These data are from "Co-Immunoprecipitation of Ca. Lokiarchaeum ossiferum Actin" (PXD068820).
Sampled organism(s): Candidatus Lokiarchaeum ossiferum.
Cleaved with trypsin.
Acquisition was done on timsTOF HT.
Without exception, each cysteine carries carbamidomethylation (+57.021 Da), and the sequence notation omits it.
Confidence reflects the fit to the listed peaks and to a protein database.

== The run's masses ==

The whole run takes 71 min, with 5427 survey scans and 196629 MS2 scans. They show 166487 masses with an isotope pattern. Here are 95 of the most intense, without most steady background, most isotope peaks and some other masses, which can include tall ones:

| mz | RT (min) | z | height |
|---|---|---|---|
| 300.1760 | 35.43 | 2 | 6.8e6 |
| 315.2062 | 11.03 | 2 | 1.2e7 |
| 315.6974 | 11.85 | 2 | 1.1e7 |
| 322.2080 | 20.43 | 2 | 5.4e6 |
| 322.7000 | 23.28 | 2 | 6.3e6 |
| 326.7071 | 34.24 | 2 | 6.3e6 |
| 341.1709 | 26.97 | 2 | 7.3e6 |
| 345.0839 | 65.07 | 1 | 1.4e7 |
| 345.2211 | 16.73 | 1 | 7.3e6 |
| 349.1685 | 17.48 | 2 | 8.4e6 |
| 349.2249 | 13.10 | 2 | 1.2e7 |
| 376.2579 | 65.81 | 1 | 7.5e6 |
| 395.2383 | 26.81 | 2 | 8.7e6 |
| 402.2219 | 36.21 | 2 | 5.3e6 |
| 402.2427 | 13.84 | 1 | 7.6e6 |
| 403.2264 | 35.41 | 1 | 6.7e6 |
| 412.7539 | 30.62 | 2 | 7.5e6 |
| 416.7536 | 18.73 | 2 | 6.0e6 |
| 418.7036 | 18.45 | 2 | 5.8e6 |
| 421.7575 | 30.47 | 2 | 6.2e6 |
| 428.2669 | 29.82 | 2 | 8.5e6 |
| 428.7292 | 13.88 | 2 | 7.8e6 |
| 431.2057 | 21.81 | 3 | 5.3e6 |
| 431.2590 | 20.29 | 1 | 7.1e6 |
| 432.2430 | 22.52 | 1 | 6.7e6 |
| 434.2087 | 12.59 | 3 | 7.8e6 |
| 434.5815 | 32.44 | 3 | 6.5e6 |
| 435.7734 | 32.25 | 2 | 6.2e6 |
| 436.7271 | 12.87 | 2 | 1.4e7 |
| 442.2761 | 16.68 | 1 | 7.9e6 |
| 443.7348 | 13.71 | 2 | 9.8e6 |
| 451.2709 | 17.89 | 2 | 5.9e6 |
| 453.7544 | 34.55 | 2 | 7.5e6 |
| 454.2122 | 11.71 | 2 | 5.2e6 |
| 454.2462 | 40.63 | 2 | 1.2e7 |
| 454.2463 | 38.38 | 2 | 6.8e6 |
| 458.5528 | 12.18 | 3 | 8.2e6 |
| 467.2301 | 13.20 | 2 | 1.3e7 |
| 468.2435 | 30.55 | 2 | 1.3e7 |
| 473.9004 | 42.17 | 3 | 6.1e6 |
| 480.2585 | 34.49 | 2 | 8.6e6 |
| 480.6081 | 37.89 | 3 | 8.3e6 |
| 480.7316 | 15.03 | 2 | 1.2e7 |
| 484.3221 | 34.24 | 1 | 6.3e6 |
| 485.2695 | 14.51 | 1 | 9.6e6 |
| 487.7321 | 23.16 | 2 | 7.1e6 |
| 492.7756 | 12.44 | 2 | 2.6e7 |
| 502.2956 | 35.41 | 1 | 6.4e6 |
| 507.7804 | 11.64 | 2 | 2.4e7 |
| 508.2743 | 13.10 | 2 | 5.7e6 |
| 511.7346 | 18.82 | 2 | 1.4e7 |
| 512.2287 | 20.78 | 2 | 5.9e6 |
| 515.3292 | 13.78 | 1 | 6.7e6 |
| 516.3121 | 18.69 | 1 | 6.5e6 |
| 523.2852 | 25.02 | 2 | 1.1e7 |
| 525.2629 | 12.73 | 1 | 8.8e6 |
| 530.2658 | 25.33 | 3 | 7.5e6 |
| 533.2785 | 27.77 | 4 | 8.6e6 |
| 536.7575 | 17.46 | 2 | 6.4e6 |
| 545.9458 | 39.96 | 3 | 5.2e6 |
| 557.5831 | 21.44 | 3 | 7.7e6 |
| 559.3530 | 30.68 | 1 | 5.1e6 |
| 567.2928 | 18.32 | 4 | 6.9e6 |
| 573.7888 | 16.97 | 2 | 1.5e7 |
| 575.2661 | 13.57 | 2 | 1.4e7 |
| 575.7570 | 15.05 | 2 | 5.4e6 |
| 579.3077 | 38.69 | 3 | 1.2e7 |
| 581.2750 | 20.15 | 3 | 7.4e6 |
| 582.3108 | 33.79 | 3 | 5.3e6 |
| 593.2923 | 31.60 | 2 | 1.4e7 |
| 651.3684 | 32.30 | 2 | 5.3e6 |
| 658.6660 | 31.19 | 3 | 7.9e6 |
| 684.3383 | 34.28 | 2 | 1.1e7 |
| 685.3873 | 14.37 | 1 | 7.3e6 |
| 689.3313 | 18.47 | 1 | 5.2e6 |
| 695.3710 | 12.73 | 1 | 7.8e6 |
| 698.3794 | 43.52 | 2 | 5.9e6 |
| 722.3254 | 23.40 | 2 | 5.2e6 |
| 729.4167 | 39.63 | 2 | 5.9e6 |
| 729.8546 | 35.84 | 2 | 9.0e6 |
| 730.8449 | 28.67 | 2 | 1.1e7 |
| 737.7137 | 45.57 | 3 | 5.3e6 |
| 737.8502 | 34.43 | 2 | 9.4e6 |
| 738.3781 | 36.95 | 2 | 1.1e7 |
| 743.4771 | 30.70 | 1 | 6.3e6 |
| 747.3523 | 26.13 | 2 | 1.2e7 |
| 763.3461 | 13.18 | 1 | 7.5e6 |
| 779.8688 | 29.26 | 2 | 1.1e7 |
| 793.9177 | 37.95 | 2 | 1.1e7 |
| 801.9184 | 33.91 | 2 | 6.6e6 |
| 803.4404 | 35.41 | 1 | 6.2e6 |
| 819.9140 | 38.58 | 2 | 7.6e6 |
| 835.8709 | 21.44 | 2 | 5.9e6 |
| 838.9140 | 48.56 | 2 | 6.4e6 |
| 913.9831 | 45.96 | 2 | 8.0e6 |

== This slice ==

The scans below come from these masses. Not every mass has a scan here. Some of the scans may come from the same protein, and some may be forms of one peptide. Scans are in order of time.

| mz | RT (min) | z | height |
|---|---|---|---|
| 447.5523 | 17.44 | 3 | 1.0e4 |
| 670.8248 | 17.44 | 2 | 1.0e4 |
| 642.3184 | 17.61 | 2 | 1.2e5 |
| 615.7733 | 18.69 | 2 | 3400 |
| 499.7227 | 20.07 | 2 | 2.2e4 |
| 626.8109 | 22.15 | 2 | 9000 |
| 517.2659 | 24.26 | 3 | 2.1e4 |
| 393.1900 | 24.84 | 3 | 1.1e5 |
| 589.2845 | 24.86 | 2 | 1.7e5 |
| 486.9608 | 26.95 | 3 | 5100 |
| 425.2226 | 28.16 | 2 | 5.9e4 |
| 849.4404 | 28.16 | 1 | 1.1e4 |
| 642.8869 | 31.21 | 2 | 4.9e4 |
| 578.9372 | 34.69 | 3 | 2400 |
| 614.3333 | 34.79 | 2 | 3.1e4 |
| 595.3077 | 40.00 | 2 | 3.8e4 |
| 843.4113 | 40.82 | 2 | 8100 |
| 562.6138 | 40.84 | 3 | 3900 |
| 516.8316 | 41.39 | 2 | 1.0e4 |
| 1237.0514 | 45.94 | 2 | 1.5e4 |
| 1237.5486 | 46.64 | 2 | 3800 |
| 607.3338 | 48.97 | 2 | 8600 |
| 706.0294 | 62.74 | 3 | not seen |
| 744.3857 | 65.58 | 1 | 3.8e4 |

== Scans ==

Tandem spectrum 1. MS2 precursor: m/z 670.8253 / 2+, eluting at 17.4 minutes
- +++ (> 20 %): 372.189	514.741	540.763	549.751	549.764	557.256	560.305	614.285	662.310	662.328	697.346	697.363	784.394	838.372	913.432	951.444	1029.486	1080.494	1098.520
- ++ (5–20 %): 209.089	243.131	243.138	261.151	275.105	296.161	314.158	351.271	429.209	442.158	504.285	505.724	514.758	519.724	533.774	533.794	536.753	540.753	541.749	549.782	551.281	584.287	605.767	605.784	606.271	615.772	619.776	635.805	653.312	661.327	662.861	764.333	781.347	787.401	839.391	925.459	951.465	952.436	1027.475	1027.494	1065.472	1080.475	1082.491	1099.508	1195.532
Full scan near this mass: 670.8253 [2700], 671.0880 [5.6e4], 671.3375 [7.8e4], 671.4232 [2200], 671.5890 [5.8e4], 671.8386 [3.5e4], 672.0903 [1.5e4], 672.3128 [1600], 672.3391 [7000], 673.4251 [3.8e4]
Fragment ions:
y2	261.151
y5	560.305
y6	697.363
y7	784.394
y8	913.432
y9	1027.475
y10	1098.520
y10++	549.764
y11++	614.285
b2	243.131
b5	557.256
b7	781.347
b8	838.372
b9	951.444
b10	1080.494
b10++	540.753
y3-H2O	372.189
y9-NH3++	505.724
y11-NH3++	605.767
b3-H2O	296.161
b7-NH3	764.333
precursor-NH3++	662.310
y11-NH3++ M+1	606.271
Putative peptide: LEANESHGLENK
Match confidence: very high

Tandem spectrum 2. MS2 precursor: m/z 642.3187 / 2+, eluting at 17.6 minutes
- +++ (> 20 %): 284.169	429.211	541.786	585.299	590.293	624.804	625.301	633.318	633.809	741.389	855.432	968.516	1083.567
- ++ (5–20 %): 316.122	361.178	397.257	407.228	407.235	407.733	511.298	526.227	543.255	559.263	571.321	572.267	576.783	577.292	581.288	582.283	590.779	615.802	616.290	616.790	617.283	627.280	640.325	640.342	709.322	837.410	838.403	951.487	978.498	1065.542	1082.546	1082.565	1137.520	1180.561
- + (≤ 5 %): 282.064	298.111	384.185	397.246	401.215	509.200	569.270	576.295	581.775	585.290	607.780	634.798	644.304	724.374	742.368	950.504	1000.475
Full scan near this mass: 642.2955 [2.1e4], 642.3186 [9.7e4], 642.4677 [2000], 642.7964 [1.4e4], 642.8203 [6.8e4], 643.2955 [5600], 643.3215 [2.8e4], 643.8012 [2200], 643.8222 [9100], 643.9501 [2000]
Fragment ions:
y2	284.169
y3	397.257
y4	511.298
y5	640.342
y6	741.389
y7	855.432
y8	968.516
y9	1082.565
y9++	541.786
y10++	585.299
b3	316.122
b4	429.211
b5	543.255
b6	644.304
b9	1000.475
b10	1137.520
b10++	569.270
y6-NH3	724.374
y7-H2O	837.410
y7-NH3	838.403
y8-H2O	950.504
y8-NH3	951.487
y9-NH3	1065.542
y10-H2O++	576.295
y10-NH3++	576.783
b3-H2O	298.111
b5-NH3	526.227
b6-NH3	627.280
a4	401.215
precursor-H2O++	633.318
precursor-NH3++	633.809
y9 M+1	1083.567
Putative peptide: NSNLNTENIHK
Match confidence: very high

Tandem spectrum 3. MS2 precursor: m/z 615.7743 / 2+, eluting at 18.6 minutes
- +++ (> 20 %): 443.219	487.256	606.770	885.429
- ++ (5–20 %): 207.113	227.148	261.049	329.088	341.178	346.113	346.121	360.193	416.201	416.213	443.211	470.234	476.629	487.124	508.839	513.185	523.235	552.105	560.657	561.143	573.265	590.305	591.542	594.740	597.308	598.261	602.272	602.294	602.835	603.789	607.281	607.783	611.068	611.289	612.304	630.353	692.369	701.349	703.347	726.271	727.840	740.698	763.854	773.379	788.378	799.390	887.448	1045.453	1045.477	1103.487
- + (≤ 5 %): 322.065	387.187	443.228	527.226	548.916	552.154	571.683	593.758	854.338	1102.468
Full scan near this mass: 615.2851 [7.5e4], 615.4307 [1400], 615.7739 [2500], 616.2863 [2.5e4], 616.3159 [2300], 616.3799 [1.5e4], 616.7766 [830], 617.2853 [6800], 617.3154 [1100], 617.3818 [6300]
Fragment ions:
y4	416.213
y5	487.256
y6	602.272
y7	701.349
y8	788.378
y9	885.429
y9++	443.219
y10	1045.453
y10++	523.235
y11	1102.468
b3	346.121
y3-H2O	341.178
y5-NH3	470.234
b3-NH3	329.088
b5-NH3	513.185
b9-H2O	854.338
precursor-H2O++	606.770
Putative peptide: QGCPSVDAGPDK
Match confidence: very high

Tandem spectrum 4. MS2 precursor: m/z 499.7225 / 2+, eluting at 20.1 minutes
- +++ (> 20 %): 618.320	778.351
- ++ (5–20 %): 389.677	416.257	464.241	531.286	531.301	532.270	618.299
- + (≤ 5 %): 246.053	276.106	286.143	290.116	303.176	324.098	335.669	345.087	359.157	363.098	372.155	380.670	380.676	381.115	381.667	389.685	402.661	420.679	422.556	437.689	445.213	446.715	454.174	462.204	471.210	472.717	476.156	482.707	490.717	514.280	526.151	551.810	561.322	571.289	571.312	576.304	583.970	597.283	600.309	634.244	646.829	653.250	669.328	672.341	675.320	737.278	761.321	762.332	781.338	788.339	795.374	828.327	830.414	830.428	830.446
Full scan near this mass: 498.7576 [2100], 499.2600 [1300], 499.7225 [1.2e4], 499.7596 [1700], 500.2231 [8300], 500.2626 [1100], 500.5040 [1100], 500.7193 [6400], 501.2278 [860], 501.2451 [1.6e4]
Fragment ions:
y2	303.176
y3	416.257
y4	531.286
y5	618.320
y6	778.351
y6++	389.677
y7++	471.210
y5-H2O	600.309
y6-NH3	761.321
y6-H2O++	380.676
y7-H2O++	462.204
precursor-H2O++	490.717
YC internal	324.098
CSD-H2O internal	345.087
CSD internal	363.098
Putative peptide: GYCSDIQR
Match confidence: very high

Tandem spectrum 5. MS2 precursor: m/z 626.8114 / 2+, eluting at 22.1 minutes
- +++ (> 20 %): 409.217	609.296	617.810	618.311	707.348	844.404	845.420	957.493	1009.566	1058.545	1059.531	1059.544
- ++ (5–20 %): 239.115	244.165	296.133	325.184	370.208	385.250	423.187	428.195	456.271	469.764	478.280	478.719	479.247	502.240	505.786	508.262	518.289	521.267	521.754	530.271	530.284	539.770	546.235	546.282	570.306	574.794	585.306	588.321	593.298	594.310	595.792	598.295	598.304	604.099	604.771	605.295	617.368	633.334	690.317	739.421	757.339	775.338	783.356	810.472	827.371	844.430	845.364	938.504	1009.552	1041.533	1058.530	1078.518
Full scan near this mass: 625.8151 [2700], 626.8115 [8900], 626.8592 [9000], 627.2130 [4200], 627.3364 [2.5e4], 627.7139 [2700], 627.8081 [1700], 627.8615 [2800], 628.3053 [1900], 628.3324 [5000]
Fragment ions:
y4	478.280
y5	593.298
y6	707.348
y7	844.404
y8	957.493
y8++	479.247
y9	1058.545
y10++	598.304
b3	296.133
b4	409.217
b5	546.282
b7	775.338
b10	1078.518
y6-NH3	690.317
y7-NH3	827.371
y9-NH3++	521.267
b7-H2O	757.339
precursor-H2O++	617.810
precursor-NH3++	618.311
HT internal	239.115
y9 M+1	1059.544
Putative peptide: GHTLHNDFGVR
Match confidence: very high

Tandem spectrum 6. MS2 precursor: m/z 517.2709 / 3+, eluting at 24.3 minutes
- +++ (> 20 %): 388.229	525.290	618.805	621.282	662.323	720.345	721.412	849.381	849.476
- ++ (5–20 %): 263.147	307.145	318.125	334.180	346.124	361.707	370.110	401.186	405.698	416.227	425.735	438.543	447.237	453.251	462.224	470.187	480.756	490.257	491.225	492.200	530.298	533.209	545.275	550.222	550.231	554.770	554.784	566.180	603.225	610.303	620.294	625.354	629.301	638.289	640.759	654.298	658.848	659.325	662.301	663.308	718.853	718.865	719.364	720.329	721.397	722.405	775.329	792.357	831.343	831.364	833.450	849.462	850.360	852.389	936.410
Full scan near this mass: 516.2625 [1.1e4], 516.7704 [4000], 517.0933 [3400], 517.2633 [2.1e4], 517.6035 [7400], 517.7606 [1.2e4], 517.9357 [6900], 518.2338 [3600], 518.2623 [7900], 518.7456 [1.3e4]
Fragment ions:
y4	388.229
y5	525.290
y5++	263.147
y7	721.412
y8	849.476
y11++	618.805
y12++	662.323
y13++	718.865
b11++	610.303
y9-H2O++	480.756
y10-H2O++	545.275
SEE internal	346.124
y13++ M+1	719.364
Putative peptide: IISEEEQPVHGGVR
Match confidence: very high

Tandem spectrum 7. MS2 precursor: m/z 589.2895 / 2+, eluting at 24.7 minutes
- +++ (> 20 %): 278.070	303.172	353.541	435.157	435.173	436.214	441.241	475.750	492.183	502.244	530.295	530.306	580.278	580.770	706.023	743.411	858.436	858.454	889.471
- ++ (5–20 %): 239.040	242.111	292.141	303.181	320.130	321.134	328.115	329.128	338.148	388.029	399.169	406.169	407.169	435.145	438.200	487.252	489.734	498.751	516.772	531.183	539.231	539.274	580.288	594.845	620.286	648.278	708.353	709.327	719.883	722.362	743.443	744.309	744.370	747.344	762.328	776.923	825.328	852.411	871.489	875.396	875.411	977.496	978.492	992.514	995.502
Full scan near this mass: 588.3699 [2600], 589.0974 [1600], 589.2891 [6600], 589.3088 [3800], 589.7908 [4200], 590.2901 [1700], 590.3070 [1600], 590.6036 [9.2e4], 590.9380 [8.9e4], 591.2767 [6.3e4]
Fragment ions:
y3	303.181
y5	530.306
y8	743.411
y9	858.436
y10	995.502
b3	320.130
b4	435.157
b5	492.183
b7	648.278
b8	762.328
b9	875.396
b9++	438.200
y10-H2O	977.496
y10-NH3	978.492
y10-NH3++	489.734
b8-H2O	744.309
a3	292.141
a4	407.169
precursor-H2O++	580.288
precursor-NH3++	580.770
Putative peptide: [Gln->pyro-Glu]-QAHDGGVNLGAR
Match confidence: very high

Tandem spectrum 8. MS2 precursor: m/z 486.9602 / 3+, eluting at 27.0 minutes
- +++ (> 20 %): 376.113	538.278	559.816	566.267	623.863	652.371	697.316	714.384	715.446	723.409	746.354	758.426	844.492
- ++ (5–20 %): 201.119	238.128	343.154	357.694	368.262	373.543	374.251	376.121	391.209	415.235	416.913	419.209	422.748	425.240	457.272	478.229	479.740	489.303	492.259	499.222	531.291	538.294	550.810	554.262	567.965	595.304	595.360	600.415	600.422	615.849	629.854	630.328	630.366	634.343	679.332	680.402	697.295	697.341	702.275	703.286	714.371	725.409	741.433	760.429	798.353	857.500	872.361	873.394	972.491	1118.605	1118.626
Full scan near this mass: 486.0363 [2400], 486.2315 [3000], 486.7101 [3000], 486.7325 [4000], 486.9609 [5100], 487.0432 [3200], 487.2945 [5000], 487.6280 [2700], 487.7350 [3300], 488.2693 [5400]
Fragment ions:
y4	489.303
y5	652.371
y6	723.409
y10	1118.626
y10++	559.816
y10+++	373.543
y11++	623.863
y12++	680.402
y10-H2O++	550.810
PGIQAY internal	630.328
Putative peptide: VIKPGIQAYKVDK
Match confidence: very high

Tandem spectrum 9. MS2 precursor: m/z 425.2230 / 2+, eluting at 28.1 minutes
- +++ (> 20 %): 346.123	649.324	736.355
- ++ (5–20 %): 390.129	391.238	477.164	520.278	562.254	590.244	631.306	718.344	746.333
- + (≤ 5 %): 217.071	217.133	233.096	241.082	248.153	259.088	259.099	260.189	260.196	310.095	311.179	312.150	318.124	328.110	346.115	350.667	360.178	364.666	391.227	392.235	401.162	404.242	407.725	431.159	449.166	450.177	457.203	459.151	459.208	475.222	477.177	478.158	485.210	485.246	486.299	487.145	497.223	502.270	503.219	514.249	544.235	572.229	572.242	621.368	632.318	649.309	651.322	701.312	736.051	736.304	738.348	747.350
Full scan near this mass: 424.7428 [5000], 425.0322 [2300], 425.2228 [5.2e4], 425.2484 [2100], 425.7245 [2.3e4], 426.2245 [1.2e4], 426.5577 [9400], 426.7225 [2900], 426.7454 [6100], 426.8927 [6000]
Fragment ions:
y2	260.196
y3	391.238
y4	520.278
y5	649.324
y6	736.355
b4	459.208
b5	590.244
y4-H2O	502.270
y5-H2O	631.306
y6-H2O	718.344
b5-H2O	572.242
a5	562.254
SEE internal	346.123
SEEM internal	477.164
EEML internal	503.219
Putative peptide: LSEEMLK
Match confidence: high

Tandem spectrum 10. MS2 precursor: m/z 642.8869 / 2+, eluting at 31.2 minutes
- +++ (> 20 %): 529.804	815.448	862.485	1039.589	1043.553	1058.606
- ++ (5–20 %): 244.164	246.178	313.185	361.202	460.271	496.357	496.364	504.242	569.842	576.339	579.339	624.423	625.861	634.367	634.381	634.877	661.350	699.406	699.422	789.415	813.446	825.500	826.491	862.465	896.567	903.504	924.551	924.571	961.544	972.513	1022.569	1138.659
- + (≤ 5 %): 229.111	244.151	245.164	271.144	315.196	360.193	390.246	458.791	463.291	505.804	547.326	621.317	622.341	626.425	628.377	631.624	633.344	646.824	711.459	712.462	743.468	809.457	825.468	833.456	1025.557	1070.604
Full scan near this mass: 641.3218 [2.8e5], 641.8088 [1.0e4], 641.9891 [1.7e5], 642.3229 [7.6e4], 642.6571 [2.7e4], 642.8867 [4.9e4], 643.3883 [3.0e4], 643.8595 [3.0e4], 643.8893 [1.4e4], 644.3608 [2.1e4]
Fragment ions:
y2	246.178
y3	361.202
y4	460.271
y6	661.350
y7	789.415
b4	496.357
b5	624.423
b6	711.459
b7	825.500
b8	924.571
b9	1039.589
b10	1138.659
b10++	569.842
b9-NH3	1022.569
a8	896.567
precursor-NH3++	634.367
Putative peptide: RILLQSNVDVK
Match confidence: very high
Looks chimeric with: EVPVYAIRDPK, 2+, precursor 643.86. Ions: y2 244.164, y5 628.377, y8 961.544, b9 1043.553, y9 1058.606

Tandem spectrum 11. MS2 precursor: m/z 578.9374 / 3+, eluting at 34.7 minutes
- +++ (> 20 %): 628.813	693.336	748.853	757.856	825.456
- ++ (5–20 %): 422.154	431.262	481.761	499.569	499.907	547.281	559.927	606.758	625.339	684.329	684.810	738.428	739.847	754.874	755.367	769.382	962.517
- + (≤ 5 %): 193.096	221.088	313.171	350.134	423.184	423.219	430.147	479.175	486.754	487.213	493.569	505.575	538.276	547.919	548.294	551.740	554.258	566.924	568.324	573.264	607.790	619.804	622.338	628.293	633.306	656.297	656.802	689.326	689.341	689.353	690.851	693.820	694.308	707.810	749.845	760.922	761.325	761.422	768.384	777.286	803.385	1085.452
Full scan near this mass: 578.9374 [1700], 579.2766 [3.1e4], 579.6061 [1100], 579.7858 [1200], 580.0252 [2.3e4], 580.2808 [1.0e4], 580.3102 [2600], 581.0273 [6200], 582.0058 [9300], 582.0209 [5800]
Fragment ions:
y4	431.262
y5	568.324
y6	625.339
y6++	313.171
y7	738.428
y8	825.456
y9	962.517
y9++	481.761
y10++	547.281
y11++	628.813
y12++	693.336
y13++	757.856
y13+++	505.575
y14+++	559.927
b2	221.088
b3	350.134
b4	479.175
y10-H2O++	538.276
y11-H2O++	619.804
y12-H2O++	684.329
y13-H2O++	748.853
a2	193.096
precursor-NH3+++	573.264
YEE internal	422.154
Putative peptide: GYEEYMHSLGHQVGK
Match confidence: very high

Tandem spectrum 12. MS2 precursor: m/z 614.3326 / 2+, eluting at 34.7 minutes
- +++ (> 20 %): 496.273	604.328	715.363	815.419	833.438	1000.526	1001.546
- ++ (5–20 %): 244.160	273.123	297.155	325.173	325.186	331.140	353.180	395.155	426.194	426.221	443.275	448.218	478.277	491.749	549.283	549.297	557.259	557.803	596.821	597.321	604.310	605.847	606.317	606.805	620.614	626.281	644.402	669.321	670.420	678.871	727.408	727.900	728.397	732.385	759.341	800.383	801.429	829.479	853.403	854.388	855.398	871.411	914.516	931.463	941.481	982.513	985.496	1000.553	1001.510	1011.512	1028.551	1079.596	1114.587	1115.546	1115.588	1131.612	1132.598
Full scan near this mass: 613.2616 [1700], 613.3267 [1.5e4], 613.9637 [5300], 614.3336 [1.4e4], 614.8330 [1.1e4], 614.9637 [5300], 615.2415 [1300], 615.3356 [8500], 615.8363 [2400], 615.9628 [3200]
Fragment ions: nothing assigned
Putative peptide: no peptide assigned

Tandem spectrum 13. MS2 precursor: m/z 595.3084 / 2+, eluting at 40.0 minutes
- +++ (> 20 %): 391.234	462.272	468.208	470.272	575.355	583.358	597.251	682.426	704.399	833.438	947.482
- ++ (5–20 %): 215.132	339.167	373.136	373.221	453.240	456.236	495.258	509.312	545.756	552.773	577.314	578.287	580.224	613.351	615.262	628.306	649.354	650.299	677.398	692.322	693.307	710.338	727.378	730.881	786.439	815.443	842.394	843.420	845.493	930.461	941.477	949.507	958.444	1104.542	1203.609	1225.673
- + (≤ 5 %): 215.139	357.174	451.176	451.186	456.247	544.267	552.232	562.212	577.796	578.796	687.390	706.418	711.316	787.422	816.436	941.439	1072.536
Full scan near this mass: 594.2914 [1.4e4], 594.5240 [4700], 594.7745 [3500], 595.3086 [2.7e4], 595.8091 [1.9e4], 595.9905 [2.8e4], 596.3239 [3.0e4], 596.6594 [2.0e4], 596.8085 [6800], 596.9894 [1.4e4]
Fragment ions:
y3	391.234
y4	462.272
y5	575.355
y6	704.399
y7	833.438
y8	947.482
b3	357.174
b5	615.262
y3-H2O	373.221
y8-NH3	930.461
b3-H2O	339.167
b4-H2O	468.208
b5-H2O	597.251
b6-H2O	710.338
b6-NH3	711.316
a2	215.139
NEE internal	373.136
Putative peptide: ELNEEIAPFK
Match confidence: very high

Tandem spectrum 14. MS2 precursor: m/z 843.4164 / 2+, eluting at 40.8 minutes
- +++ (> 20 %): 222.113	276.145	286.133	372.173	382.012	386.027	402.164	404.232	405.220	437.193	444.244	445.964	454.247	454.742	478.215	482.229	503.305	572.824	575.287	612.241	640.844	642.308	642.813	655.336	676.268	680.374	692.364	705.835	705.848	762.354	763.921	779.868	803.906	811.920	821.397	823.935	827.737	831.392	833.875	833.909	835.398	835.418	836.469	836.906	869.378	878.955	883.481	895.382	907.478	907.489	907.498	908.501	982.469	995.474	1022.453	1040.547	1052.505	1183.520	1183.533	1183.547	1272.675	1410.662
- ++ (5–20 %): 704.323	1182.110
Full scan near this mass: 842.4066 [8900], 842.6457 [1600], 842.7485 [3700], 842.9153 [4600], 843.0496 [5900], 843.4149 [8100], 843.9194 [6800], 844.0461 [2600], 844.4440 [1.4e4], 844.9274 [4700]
Fragment ions:
y8	995.474
y10	1183.533
b3	404.232
b4	503.305
b10	1183.547
b12	1410.662
b12++	705.835
y6-NH3	762.354
Putative peptide: KFQVGMSEFEVQEK
Match confidence: high

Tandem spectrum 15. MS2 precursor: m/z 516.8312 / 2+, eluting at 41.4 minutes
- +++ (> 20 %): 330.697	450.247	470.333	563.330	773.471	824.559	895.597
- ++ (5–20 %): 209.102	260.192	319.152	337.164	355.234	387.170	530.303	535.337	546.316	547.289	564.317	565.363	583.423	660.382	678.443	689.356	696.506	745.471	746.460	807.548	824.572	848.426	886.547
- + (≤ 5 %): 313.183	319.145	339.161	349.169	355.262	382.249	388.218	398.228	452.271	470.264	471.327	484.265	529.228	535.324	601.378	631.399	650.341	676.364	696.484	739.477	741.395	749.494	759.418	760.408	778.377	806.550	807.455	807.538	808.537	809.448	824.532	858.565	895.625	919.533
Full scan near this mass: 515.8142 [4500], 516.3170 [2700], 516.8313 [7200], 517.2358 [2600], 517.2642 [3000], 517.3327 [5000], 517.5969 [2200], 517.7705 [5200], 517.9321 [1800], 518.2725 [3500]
Fragment ions:
y2	260.192
y4	470.333
y5	583.423
y6	696.506
y7	824.559
y8	895.597
b2	209.102
b3	337.164
b4	450.247
b5	563.330
b6	660.382
b6++	330.697
b7	773.471
b8	886.547
y7-NH3	807.538
b3-H2O	319.152
a5	535.337
a7	745.471
QLI internal	355.234
y7-NH3 M+1	808.537
Putative peptide: HAQLIPILK
Match confidence: very high

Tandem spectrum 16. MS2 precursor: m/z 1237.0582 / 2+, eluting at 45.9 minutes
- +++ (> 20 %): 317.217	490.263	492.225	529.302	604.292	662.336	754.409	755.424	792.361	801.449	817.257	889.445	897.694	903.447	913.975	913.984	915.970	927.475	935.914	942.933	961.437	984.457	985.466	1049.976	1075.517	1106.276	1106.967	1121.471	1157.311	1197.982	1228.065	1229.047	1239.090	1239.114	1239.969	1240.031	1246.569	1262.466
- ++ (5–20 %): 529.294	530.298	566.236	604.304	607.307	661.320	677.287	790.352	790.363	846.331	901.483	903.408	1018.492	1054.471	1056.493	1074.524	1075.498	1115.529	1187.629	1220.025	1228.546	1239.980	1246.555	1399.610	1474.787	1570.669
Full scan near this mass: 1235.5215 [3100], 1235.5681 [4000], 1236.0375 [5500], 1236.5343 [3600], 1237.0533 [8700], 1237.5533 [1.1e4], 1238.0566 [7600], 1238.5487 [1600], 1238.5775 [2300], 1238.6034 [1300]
Fragment ions:
y3	317.217
y5	529.302
y7	754.409
y9	984.457
y13	1399.610
y15	1570.669
y21++	1106.967
b5	604.292
b6	661.320
b7	790.363
b8	903.447
b10	1074.524
b12	1246.555
b10-H2O	1056.493
precursor-H2O++	1228.065
precursor-NH3++	1228.546
y9 M+1	985.466
precursor-NH3++ M+1	1229.047
Putative peptide: IFDDIGELGNGDNEDDPQPDAVK
Match confidence: very high

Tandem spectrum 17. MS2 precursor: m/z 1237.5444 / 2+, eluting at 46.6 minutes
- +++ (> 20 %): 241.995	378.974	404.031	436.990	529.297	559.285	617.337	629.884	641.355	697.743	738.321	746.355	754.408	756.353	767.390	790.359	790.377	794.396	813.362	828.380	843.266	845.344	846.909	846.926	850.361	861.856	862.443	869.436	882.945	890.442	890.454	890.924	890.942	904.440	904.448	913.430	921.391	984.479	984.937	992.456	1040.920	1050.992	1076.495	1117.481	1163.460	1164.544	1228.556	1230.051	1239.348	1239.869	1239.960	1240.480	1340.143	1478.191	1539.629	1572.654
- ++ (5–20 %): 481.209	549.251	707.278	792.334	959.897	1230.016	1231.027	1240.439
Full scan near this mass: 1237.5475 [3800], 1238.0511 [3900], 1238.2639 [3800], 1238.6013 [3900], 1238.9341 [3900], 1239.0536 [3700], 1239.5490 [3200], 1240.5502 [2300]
Relative to scan 16, this peptide measures about 0.97 Da heavier. The peaks in common include scan 16's b7, y5 and y7.
Fragment ions:
y5	529.297
y7	754.408
y8	869.436
b7	790.359
Putative peptide: IFDDIGELGN[Deamidated]GDNEDDPQPDAVK
Match confidence: low
Next best: IFDDIGELGNGDN[Deamidated]EDDPQPDAVK (very low)
The doubt is over which residue is modified.

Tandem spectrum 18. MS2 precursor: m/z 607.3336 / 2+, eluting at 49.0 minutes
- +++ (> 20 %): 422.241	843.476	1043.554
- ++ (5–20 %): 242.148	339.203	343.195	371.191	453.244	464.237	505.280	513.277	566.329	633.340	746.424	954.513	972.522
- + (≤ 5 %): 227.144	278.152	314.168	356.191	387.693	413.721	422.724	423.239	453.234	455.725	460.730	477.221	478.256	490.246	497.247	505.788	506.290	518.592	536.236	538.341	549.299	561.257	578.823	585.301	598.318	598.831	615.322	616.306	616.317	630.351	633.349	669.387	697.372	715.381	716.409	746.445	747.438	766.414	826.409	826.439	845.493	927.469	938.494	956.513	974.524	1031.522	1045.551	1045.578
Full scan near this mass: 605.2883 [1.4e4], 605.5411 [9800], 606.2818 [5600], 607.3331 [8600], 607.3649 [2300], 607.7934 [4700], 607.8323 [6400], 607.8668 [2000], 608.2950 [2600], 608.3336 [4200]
Fragment ions:
y2	278.152
y4	505.280
y5	633.340
y6	746.424
y7	843.476
y7++	422.241
y8	972.522
y9	1043.554
y10++	578.823
b3	242.148
b4	371.191
y5-NH3	616.317
y7-NH3	826.439
y8-H2O	954.513
y9-H2O++	513.277
a4	343.195
LAE internal	314.168
PLQ internal	339.203
LQN internal	356.191
PLQN internal	453.244
PLQNL internal	566.329
PLQNLM internal	697.372
Putative peptide: GLAEPLQNLMK
Match confidence: very high

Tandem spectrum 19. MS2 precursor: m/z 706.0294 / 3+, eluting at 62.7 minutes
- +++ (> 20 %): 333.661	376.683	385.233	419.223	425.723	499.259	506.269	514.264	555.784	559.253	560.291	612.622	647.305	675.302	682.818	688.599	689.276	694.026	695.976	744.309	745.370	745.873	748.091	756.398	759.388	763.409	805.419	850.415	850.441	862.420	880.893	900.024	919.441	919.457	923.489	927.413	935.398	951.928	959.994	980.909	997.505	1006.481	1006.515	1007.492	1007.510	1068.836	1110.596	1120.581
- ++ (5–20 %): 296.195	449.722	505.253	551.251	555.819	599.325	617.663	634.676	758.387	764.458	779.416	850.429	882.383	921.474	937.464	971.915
Fragment ions:
y4	514.264
y6	756.398
y7	919.457
y8	1006.481
y9++	560.291
b6++	333.661
b7	779.416
b8	850.441
b8++	425.723
b9	997.505
b9++	499.259
b10	1110.596
b11++	599.325
b13++	745.370
b13++ M+1	745.873
y8 M+1	1007.492
Putative peptide: VSLHNDIAFISYELYGFK
Match confidence: very high

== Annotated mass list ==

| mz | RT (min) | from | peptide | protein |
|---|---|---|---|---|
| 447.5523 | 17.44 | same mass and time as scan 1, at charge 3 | LEANESHGLENK | Cupin type-2 domain-containing protein (A0ABY6HUJ4) |
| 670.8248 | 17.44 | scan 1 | LEANESHGLENK | Cupin type-2 domain-containing protein (A0ABY6HUJ4) |
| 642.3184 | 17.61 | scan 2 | NSNLNTENIHK | Ribophorin 1 superfamily protein (A0ABY6HXA6) |
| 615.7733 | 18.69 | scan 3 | QGCPSVDAGPDK | Methionine aminopeptidase 1, mitochondrial (A0ABY6HVJ2) |
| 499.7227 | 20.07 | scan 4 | GYCSDIQR | Methionine aminopeptidase 1, mitochondrial (A0ABY6HVJ2) |
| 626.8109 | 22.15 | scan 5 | GHTLHNDFGVR | Methionine aminopeptidase 1, mitochondrial (A0ABY6HVJ2) |
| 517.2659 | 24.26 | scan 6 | IISEEEQPVHGGVR | Cupin type-2 domain-containing protein (A0ABY6HUJ4) |
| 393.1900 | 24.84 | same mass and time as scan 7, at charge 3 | [Gln->pyro-Glu]-QAHDGGVNLGAR | Methionine aminopeptidase 1, mitochondrial (A0ABY6HVJ2) |
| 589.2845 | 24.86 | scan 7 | [Gln->pyro-Glu]-QAHDGGVNLGAR | Methionine aminopeptidase 1, mitochondrial (A0ABY6HVJ2) |
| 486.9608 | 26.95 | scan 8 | VIKPGIQAYKVDK | Methionine aminopeptidase 1, mitochondrial (A0ABY6HVJ2) |
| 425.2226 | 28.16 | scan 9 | LSEEMLK | Ribophorin 1 superfamily protein (A0ABY6HXA6) |
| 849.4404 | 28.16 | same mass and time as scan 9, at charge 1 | LSEEMLK | Ribophorin 1 superfamily protein (A0ABY6HXA6) |
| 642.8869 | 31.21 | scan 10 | RILLQSNVDVK | Ribophorin 1 superfamily protein (A0ABY6HXA6) |
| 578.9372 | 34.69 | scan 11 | GYEEYMHSLGHQVGK | Methionine aminopeptidase 1, mitochondrial (A0ABY6HVJ2) |
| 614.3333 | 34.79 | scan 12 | unassigned | - |
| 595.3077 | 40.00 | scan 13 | ELNEEIAPFK | Ribophorin 1 superfamily protein (A0ABY6HXA6) |
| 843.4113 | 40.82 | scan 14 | KFQVGMSEFEVQEK | Methionine aminopeptidase 1, mitochondrial (A0ABY6HVJ2) |
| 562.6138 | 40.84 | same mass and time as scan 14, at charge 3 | KFQVGMSEFEVQEK | Methionine aminopeptidase 1, mitochondrial (A0ABY6HVJ2) |
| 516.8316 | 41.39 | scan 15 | HAQLIPILK | Methionine aminopeptidase 1, mitochondrial (A0ABY6HVJ2) |
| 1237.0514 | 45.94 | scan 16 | IFDDIGELGNGDNEDDPQPDAVK | Ribophorin 1 superfamily protein (A0ABY6HXA6) |
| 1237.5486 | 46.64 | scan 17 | IFDDIGELGN[Deamidated]GDNEDDPQPDAVK (uncertain) | Ribophorin 1 superfamily protein (A0ABY6HXA6), if the peptide is right |
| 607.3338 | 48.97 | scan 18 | GLAEPLQNLMK | Methionine aminopeptidase 1, mitochondrial (A0ABY6HVJ2) |
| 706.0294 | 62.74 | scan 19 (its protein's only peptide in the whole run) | VSLHNDIAFISYELYGFK | LVIVD repeat protein (A0ABY6HRZ9) (rests on one peptide) |
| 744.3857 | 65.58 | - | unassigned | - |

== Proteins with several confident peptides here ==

- Scans 1 and 6: 2 peptides of Cupin type-2 domain-containing protein (NEF87_003375, A0ABY6HUJ4). These scans cover residues 3-16 and 75-86 of its 109 residues.
- Scans 2, 9, 10, 13 and 16: 5 peptides of Ribophorin 1 superfamily protein (NEF87_004444, A0ABY6HXA6). These scans cover residues 290-312, 395-405, 528-548 and 589-595 of its 616 residues. Scan 17 may belong here too.
- Scans 3, 4, 5, 7, 8, 11, 14, 15 and 18: 9 peptides of Methionine aminopeptidase 1, mitochondrial (NEF87_003172, A0ABY6HVJ2). These scans cover residues 19-27, 101-111, 190-203, 220-231, 247-257, 260-267, 298-310 and 320-346 of its 405 residues.